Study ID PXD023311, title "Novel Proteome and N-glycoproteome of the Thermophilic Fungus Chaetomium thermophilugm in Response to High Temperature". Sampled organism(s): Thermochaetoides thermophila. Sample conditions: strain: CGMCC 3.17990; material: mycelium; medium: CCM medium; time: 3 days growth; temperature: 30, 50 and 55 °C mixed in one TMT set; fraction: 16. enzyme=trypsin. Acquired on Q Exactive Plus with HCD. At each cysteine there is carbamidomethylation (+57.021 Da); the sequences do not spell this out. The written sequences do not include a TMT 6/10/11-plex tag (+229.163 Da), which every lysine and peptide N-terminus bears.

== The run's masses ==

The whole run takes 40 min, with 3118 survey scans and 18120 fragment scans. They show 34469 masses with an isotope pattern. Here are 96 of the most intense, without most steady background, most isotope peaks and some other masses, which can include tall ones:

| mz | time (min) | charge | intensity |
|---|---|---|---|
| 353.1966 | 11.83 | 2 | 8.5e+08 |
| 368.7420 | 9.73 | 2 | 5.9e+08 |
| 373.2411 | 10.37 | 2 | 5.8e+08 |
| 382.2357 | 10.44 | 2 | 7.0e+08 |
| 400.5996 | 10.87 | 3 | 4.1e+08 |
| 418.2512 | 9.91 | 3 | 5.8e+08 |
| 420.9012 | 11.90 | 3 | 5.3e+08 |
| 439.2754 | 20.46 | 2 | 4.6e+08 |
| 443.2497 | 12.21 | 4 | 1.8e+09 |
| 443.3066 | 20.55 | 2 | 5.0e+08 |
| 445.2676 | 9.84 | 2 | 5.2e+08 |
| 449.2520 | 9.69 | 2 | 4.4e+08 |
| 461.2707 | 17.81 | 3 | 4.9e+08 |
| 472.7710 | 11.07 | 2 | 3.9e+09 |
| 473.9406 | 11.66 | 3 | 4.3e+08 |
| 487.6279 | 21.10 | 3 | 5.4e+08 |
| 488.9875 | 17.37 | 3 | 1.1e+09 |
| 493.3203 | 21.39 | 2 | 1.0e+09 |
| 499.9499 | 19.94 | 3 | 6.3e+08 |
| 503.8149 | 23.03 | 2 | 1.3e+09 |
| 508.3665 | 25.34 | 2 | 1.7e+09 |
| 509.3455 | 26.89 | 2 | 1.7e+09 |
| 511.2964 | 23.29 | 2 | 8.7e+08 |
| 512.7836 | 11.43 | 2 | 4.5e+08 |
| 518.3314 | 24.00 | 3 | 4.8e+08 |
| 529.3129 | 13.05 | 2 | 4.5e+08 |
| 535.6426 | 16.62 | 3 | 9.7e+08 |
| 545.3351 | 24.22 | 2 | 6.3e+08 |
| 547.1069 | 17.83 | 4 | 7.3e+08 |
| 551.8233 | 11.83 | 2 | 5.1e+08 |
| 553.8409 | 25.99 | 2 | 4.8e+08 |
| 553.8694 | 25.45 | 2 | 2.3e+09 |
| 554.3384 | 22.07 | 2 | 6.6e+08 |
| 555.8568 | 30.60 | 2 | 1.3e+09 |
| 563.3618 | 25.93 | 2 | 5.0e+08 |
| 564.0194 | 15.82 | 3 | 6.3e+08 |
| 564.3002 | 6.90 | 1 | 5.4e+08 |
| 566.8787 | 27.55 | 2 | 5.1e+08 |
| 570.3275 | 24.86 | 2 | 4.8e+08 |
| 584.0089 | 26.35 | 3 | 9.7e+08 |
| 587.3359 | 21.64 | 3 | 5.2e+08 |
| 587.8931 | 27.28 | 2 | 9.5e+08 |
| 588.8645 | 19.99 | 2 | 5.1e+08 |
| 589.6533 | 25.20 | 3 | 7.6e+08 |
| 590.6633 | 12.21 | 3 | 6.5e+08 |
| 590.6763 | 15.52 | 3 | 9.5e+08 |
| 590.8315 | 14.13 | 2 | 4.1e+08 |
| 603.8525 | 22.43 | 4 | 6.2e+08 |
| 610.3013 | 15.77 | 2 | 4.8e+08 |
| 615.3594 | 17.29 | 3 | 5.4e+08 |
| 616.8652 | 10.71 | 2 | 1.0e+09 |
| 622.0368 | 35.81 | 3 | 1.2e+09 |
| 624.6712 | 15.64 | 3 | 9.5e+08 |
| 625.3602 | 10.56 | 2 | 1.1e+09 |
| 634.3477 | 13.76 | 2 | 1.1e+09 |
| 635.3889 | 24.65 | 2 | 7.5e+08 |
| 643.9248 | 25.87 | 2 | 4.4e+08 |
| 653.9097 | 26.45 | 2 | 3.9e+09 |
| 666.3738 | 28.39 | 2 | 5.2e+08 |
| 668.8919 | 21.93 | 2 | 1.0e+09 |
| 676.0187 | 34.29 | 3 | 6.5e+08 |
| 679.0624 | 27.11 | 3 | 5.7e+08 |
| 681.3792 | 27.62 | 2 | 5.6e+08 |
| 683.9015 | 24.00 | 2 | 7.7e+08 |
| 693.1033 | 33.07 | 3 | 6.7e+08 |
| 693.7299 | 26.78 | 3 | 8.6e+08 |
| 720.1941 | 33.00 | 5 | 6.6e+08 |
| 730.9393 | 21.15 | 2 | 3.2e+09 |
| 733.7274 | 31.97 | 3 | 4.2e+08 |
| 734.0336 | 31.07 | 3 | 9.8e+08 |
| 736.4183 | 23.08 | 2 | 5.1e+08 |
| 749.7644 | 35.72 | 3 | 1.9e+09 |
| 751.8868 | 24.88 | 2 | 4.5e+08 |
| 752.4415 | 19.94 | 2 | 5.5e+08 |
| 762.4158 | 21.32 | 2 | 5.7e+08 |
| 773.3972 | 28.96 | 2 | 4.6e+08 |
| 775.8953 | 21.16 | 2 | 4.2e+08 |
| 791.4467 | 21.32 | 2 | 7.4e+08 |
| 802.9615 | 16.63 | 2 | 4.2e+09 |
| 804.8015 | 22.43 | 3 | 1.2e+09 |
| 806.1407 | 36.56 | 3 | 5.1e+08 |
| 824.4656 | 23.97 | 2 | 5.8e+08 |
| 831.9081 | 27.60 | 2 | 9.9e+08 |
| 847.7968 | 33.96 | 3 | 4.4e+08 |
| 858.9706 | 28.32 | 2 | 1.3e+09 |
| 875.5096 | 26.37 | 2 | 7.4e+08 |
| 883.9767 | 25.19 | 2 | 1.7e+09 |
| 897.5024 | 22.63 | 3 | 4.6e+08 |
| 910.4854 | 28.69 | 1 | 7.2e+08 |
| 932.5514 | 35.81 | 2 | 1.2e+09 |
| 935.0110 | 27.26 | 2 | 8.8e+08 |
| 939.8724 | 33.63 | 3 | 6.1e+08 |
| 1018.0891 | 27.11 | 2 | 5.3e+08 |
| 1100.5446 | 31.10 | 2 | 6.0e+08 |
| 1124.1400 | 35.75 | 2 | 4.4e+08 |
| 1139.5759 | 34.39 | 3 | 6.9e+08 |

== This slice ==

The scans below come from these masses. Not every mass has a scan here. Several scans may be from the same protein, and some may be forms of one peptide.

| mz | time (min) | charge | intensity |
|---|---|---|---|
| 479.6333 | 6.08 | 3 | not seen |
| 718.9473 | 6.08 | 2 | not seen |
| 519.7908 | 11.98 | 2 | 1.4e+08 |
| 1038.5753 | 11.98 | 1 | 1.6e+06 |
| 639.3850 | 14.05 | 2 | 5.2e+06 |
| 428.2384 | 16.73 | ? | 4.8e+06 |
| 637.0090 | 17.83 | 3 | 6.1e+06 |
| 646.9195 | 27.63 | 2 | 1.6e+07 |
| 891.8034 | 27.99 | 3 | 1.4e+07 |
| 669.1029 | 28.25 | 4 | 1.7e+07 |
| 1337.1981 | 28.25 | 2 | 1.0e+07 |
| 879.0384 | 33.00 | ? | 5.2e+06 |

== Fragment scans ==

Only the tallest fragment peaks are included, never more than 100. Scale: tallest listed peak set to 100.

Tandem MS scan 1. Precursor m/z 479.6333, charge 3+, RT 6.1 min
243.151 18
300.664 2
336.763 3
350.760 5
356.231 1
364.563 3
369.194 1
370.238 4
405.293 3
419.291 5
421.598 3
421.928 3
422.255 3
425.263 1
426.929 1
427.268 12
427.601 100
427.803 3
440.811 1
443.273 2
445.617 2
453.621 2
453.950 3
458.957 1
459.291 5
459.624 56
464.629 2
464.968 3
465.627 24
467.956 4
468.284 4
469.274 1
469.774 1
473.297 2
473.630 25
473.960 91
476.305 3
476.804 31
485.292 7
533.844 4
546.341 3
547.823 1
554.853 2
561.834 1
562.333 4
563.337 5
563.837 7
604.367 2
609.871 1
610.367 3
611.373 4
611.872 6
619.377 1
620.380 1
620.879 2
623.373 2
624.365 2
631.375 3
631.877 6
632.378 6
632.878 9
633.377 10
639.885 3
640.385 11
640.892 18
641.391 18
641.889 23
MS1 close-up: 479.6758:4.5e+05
Annotation: 485.292 y4+ | 243.151 y4++ | 300.664 y5++ +D | 369.194 y6++ +H | 547.823 y7++ +K | 350.760 b2++ +LK | 419.291 b3++ +H | 476.804 b4++ +D | 554.853 b5++ +R | 546.341 b5-NH3++ | 623.373 b7-NH3++ | 473.630 p-H2O+++ | 473.960 p-NH3+++
Possible sequences:
  LKHDRPGR: 95%
Source protein: Peptidyl-prolyl cis-trans isomerase (CTHT_0055370, G0SBZ8, Chaetomium thermophilum)

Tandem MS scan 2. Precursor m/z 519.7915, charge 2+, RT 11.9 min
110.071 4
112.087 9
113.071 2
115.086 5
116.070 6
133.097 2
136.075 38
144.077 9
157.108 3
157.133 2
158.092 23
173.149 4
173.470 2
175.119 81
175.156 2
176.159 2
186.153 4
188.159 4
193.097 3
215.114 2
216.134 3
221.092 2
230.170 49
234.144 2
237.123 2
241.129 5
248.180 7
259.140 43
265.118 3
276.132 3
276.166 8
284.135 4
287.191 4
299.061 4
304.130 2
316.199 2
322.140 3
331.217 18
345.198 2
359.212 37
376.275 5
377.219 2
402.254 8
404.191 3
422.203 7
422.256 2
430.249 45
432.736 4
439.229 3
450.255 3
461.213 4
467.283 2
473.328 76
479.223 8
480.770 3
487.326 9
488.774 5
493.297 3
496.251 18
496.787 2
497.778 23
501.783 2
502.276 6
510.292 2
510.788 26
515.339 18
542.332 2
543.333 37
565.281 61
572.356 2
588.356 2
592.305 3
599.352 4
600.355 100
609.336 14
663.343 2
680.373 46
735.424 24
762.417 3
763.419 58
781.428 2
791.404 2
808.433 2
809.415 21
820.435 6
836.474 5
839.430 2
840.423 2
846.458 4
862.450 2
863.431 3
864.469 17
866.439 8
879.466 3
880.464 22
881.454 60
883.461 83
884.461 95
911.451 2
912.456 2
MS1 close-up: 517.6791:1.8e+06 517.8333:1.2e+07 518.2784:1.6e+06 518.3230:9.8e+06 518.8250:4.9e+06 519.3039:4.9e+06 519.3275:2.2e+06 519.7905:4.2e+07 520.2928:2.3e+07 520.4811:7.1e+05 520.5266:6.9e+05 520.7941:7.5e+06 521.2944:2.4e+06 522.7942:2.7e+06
Annotation: 175.119 y1+ +R | 276.166 y2+ +T | 439.229 y3+ +Y | 496.251 y4+ +G | 609.336 y5+ +I | 680.373 y6+ +A | 359.212 b1+ +E | 430.249 b2+ +A | 543.333 b3+ +I | 600.355 b4+ +G | 763.419 b5+ +Y | 864.469 b6+ +T | 157.108 y1-H2O+ | 158.092 y1-NH3+ | 259.140 y2-NH3+ | 422.203 y3-NH3+ | 479.223 y4-NH3+ | 592.305 y5-NH3+ | 663.343 y6-NH3+ | 846.458 b6-H2O+ | 331.217 a1+ | 402.254 a2+ | 515.339 a3+ | 572.356 a4+ | 735.424 a5+ | 836.474 a6+ | 510.788 p-H2O++ | 193.097 internal GY-CO | 221.092 internal GY | 237.123 internal YT-CO | 265.118 internal YT | 304.130 internal GYT-H2O | 322.140 internal GYT | 112.087 Imm-R-NH3 | 136.075 Imm-Y | 230.170 cleaved tag
Possible sequences:
  EAIGYTR: 99%
Source protein: Xaa-Pro aminopeptidase (CTHT_0021370, G0S3I4, Chaetomium thermophilum)

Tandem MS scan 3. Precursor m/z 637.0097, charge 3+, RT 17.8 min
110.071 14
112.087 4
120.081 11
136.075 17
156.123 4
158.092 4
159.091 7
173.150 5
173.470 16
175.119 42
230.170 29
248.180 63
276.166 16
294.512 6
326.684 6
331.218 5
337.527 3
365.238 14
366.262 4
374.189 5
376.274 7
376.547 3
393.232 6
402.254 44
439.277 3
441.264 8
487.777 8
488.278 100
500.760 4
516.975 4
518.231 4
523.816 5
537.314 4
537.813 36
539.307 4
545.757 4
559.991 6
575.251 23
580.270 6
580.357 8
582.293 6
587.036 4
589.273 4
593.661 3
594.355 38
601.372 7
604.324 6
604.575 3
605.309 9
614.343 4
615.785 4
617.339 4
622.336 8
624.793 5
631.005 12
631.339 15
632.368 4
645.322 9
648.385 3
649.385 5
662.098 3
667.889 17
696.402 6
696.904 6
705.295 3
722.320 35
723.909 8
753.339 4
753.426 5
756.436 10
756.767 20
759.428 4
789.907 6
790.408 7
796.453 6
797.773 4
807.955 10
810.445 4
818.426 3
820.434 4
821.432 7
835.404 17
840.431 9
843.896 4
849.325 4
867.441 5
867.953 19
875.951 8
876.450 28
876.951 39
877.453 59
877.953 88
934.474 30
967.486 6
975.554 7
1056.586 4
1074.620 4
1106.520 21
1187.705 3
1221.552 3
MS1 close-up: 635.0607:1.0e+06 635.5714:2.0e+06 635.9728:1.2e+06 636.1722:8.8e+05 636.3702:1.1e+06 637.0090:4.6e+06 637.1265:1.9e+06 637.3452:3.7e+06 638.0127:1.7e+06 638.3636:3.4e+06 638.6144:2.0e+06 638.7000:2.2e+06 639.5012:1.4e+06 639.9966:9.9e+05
Annotation: 175.119 y1+ +R | 518.231 y5+ | 575.251 y6+ +G | 722.320 y7+ +F | 835.404 y8+ +L | 934.474 y9+ +V | 1106.520 y11+ +GD | 1221.552 y12+ +D | 789.907 y13++ +K | 331.218 b1+ +T | 402.254 b3++ +KD | 975.554 b5+ +GD | 488.278 b5++ | 1074.620 b6+ +V | 537.813 b6++ | 1187.705 b7+ +L | 594.355 b7++ | 667.889 b8++ +F | 696.402 b9++ +G | 753.426 b11++ +GG | 810.445 b12++ +N | 867.953 b13++ +D | 158.092 y1-NH3+ | 705.295 y7-NH3+ | 631.005 p-H2O+++ | 631.339 p-NH3+++ | 112.087 Imm-R-NH3 | 120.081 Imm-F | 230.170 cleaved tag | 696.904 b9++ iso1 | 790.408 y13++ iso1
Possible sequences:
  TKDGDVLFGGGNDR: 99%
Source protein: PHD-type domain-containing protein (CTHT_0034950, G0S6H6, Chaetomium thermophilum)

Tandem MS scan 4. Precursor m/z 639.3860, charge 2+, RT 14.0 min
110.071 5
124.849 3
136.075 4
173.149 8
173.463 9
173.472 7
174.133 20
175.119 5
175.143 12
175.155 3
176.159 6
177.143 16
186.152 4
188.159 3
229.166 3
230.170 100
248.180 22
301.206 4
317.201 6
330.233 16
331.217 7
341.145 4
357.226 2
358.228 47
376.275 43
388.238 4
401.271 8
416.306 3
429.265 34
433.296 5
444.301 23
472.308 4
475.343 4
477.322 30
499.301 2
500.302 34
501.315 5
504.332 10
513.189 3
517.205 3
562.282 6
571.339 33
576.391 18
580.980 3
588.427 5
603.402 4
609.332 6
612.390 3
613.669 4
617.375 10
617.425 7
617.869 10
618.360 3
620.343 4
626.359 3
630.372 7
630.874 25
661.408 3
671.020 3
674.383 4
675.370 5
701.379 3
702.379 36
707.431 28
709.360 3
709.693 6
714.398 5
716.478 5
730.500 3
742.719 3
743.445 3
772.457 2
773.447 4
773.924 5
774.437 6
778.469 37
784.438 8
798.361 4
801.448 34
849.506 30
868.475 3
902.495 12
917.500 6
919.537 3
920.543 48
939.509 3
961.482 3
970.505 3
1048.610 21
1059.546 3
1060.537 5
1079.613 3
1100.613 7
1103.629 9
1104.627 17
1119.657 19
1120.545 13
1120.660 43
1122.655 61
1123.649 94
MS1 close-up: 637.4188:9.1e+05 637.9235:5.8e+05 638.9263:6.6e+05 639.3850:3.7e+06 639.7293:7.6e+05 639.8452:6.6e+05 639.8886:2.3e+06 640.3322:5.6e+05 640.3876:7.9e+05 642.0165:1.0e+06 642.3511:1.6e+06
Annotation: 376.275 y1+ +K | 477.322 y2+ +T | 576.391 y3+ +V | 707.431 y4+ +M | 778.469 y5+ +A | 849.506 y6+ +A | 920.543 y7+ +A | 358.228 b1+ +Q | 429.265 b2+ +A | 500.302 b3+ +A | 571.339 b4+ +A | 702.379 b5+ +M | 801.448 b6+ +V | 902.495 b7+ +T | 330.233 a1+ | 401.271 a2+ | 472.308 a3+ | 674.383 a5+ | 630.874 p-NH3++ | 230.170 cleaved tag
Possible sequences:
  QAAAMVTK: 99%
Source protein: Trehalase (CTHT_0062430, G0SE50, Chaetomium thermophilum)

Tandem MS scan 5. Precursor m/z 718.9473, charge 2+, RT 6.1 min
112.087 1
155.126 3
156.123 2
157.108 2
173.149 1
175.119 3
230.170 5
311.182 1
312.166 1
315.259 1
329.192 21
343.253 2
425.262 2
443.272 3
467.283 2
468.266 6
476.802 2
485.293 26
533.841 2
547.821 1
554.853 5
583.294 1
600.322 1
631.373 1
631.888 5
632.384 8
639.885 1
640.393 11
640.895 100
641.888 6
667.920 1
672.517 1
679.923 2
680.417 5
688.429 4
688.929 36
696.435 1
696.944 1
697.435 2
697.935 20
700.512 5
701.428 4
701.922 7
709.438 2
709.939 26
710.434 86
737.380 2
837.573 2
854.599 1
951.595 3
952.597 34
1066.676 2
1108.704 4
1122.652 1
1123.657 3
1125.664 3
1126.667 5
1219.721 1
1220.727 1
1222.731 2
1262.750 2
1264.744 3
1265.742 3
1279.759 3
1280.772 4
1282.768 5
Same neutral mass as scan 1, at another charge and at about the same time. Recurring here: that scan's b4++, b5++, y4+ and y7++.
Annotation: 175.119 y1+ +R | 329.192 y3+ +PG | 485.293 y4+ +R | 600.322 y5+ +D | 737.380 y6+ +H | 547.821 y7++ +K | 343.253 b1+ +L | 700.512 b2+ +K | 837.573 b3+ +H | 952.597 b4+ +D | 476.802 b4++ | 1108.704 b5+ +R | 554.853 b5++ | 631.888 b7++ +PG | 157.108 y1-H2O+ | 311.182 y3-H2O+ | 312.166 y3-NH3+ | 467.283 y4-H2O+ | 468.266 y4-NH3+ | 583.294 y5-NH3+ | 315.259 a1+ | 672.517 a2+ | 709.939 p-H2O++ | 710.434 p-NH3++ | 112.087 Imm-R-NH3 | 230.170 cleaved tag | 632.384 b7++ iso1
Possible sequences:
  LKHDRPGR: 99%
Source protein: Peptidyl-prolyl cis-trans isomerase (CTHT_0055370, G0SBZ8, Chaetomium thermophilum)

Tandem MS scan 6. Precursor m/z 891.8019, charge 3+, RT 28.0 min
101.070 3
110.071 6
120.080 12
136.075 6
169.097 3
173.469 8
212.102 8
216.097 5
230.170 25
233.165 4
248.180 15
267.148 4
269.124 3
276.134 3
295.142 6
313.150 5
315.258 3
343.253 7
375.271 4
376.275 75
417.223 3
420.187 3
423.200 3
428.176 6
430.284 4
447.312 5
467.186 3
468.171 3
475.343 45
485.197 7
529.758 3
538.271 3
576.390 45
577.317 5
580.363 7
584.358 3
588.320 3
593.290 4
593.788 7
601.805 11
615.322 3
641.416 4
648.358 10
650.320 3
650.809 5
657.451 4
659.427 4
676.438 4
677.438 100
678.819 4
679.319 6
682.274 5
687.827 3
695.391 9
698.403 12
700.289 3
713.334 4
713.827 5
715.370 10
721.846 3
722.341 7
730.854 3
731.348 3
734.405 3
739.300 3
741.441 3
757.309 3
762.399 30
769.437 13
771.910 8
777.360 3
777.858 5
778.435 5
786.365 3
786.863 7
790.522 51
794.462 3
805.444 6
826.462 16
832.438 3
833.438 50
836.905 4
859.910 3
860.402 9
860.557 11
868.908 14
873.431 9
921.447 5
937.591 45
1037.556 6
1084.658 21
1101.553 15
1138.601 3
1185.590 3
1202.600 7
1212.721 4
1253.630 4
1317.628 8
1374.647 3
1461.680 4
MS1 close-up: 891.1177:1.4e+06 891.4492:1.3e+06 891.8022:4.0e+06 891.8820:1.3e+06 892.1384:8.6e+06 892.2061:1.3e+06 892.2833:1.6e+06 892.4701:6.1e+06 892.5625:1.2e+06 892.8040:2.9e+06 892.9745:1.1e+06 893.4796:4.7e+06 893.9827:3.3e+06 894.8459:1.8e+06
Annotation: 376.275 y1+ +K | 475.343 y2+ +V | 576.390 y3+ +T | 677.438 y4+ +T | 790.522 y5+ +I | 937.591 y6+ +F | 1084.658 y7+ +F | 1212.721 y8+ +Q | 343.253 b1+ +L | 430.284 b2+ +S | 577.317 b3+ +M[Oxidation] | 648.358 b4+ +A | 762.399 b5+ +N | 833.438 b6+ +A | 1101.553 b9+ +GPN | 1202.600 b10+ +T | 1317.628 b11+ +N[Deamidated] | 1374.647 b12+ +G | 1461.680 b13+ +S | 659.427 y4-H2O+ | 584.358 b4-CH4SO+ | 698.403 b5-CH4SO+ | 769.437 b6-CH4SO+ | 826.462 b7-CH4SO+ | 873.431 b7-NH3+ | 1037.556 b9-CH4SO+ | 1138.601 b10-CH4SO+ | 1253.630 b11-CH4SO+ | 315.258 a1+ | 734.405 a5+ | 805.444 a6+ | 212.102 internal PN | 216.097 internal NT | 267.148 internal FF-CO | 269.124 internal GPN | 276.134 internal QF | 295.142 internal FF | 313.150 internal PNT | 420.187 internal GSQF | 423.200 internal QFF | 428.176 internal PNTN[Deamidated] | 485.197 internal PNTN[Deamidated]G | 101.070 Imm-Q | 120.080 Imm-F | 230.170 cleaved tag
Possible sequences:
  LSM[Oxidation]ANAGPNTN[Deamidated]GSQFFITTVK: 99%
Source protein: Peptidyl-prolyl cis-trans isomerase (CTHT_0055370, G0SBZ8, Chaetomium thermophilum)

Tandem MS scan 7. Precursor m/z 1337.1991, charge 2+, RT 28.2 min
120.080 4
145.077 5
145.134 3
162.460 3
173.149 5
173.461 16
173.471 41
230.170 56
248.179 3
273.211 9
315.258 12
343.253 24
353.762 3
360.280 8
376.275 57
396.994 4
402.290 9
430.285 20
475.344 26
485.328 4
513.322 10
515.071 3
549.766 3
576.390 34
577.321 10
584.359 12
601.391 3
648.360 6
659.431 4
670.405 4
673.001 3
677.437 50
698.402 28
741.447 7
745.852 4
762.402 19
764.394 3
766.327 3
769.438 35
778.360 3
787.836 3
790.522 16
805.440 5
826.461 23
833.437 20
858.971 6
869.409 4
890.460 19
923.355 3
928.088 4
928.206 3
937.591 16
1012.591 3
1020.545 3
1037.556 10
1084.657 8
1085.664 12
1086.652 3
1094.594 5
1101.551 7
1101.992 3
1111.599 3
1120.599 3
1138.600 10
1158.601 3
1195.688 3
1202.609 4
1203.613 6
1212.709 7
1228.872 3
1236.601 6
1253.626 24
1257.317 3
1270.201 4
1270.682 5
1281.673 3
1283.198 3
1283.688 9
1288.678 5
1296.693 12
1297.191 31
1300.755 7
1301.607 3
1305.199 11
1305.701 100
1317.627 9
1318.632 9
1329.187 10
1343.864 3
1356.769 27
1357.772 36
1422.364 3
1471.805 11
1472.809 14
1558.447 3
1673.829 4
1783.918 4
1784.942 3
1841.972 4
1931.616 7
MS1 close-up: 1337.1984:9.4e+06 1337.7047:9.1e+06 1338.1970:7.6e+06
The same neutral mass as scan 6, at another charge and at about the same time. Recurring here: that scan's y1+, y2+, y3+, y4+, y5+, y6+, y7+ and y8+.
Annotation: 376.275 y1+ +K | 475.344 y2+ +V | 576.390 y3+ +T | 677.437 y4+ +T | 790.522 y5+ +I | 937.591 y6+ +F | 1084.657 y7+ +F | 1212.709 y8+ +Q | 1356.769 y10+ +GS | 1471.805 y11+ +N[Deamidated] | 343.253 b1+ +L | 430.285 b2+ +S | 577.321 b3+ +M[Oxidation] | 648.360 b4+ +A | 762.402 b5+ +N | 833.437 b6+ +A | 890.460 b7+ +G | 1101.551 b9+ +PN | 1202.609 b10+ +T | 1317.627 b11+ +N[Deamidated] | 659.431 y4-H2O+ | 1195.688 y8-NH3+ | 513.322 b3-CH4SO+ | 584.359 b4-CH4SO+ | 698.402 b5-CH4SO+ | 769.438 b6-CH4SO+ | 826.461 b7-CH4SO+ | 1037.556 b9-CH4SO+ | 1138.600 b10-CH4SO+ | 1253.626 b11-CH4SO+ | 315.258 a1+ | 402.290 a2+ | 805.440 a6+ | 1305.199 p-CH4SO++ | 120.080 Imm-F | 230.170 cleaved tag | 1203.613 b10+ iso1 | 1318.632 b11+ iso1 | 1357.772 y10+ iso1 | 1472.809 y11+ iso1
Possible sequences:
  LSM[Oxidation]ANAGPNTN[Deamidated]GSQFFITTVK: 99%
Source protein: Peptidyl-prolyl cis-trans isomerase (CTHT_0055370, G0SBZ8, Chaetomium thermophilum)

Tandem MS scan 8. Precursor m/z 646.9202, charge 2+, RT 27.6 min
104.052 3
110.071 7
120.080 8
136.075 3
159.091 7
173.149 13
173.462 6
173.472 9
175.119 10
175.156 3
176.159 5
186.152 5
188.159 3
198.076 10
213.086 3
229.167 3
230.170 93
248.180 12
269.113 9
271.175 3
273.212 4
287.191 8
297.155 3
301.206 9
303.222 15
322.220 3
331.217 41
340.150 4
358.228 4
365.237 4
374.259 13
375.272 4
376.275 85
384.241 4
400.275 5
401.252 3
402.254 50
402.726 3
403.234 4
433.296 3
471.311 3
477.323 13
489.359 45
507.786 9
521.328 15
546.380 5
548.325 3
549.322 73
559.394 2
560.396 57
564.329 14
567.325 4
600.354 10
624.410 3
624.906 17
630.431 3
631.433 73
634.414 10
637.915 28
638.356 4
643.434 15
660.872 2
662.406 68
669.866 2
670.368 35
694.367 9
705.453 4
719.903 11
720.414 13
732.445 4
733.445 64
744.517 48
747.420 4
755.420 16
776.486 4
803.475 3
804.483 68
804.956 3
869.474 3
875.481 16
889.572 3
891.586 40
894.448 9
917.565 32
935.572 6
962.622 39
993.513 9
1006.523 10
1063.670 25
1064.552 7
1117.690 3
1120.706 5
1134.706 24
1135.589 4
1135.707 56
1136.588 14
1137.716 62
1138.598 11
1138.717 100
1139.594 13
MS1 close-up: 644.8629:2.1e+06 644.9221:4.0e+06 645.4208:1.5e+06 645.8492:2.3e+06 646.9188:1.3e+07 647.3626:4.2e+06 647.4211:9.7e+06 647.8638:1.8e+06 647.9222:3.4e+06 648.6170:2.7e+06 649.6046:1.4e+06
Annotation: 376.275 y1+ +K | 489.359 y2+ +I | 560.396 y3+ +A | 631.433 y4+ +A | 744.517 y5+ +L | 891.586 y6+ +F | 962.622 y7+ +A | 331.217 b1+ +T | 402.254 b2+ +A | 549.322 b3+ +F | 662.406 b4+ +L | 733.445 b5+ +A | 804.483 b6+ +A | 917.565 b7+ +I | 384.241 b2-H2O+ | 303.222 a1+ | 374.259 a2+ | 521.328 a3+ | 634.414 a4+ | 705.453 a5+ | 776.486 a6+ | 889.572 a7+ | 637.915 p-H2O++ | 403.234 internal AFLA | 120.080 Imm-F | 230.170 cleaved tag
Possible sequences:
  TAFLAAIK: 99%
Source protein: Trehalase (CTHT_0062430, G0SE50, Chaetomium thermophilum)

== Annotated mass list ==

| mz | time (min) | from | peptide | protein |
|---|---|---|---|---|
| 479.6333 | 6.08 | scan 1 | LKHDRPGR | Peptidyl-prolyl cis-trans isomerase (G0SBZ8) |
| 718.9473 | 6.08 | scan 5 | LKHDRPGR | Peptidyl-prolyl cis-trans isomerase (G0SBZ8) |
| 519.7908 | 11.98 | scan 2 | EAIGYTR | Xaa-Pro aminopeptidase (G0S3I4) |
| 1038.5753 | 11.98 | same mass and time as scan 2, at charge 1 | EAIGYTR | Xaa-Pro aminopeptidase (G0S3I4) |
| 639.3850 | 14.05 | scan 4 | QAAAMVTK | Trehalase (G0SE50) |
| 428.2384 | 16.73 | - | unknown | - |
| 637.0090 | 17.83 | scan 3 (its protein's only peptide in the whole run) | TKDGDVLFGGGNDR | PHD-type domain-containing protein (G0S6H6) (rests on one peptide) |
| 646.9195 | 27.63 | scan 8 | TAFLAAIK | Trehalase (G0SE50) |
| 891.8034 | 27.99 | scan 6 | LSM[Oxidation]ANAGPNTN[Deamidated]GSQFFITTVK | Peptidyl-prolyl cis-trans isomerase (G0SBZ8) |
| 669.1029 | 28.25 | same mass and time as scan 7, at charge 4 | LSM[Oxidation]ANAGPNTN[Deamidated]GSQFFITTVK | Peptidyl-prolyl cis-trans isomerase (G0SBZ8) |
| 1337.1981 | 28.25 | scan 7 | LSM[Oxidation]ANAGPNTN[Deamidated]GSQFFITTVK | Peptidyl-prolyl cis-trans isomerase (G0SBZ8) |
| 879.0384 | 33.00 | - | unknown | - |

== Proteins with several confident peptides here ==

- Scans 1, 5, 6 and 7: 2 peptides of Peptidyl-prolyl cis-trans isomerase (CTHT_0055370, G0SBZ8, Chaetomium thermophilum). These scans cover residues 151-179 of its 230 residues.
- Scans 4 and 8: 2 peptides of Trehalase (CTHT_0062430, G0SE50, Chaetomium thermophilum). These scans cover residues 381-388 and 589-596 of its 756 residues.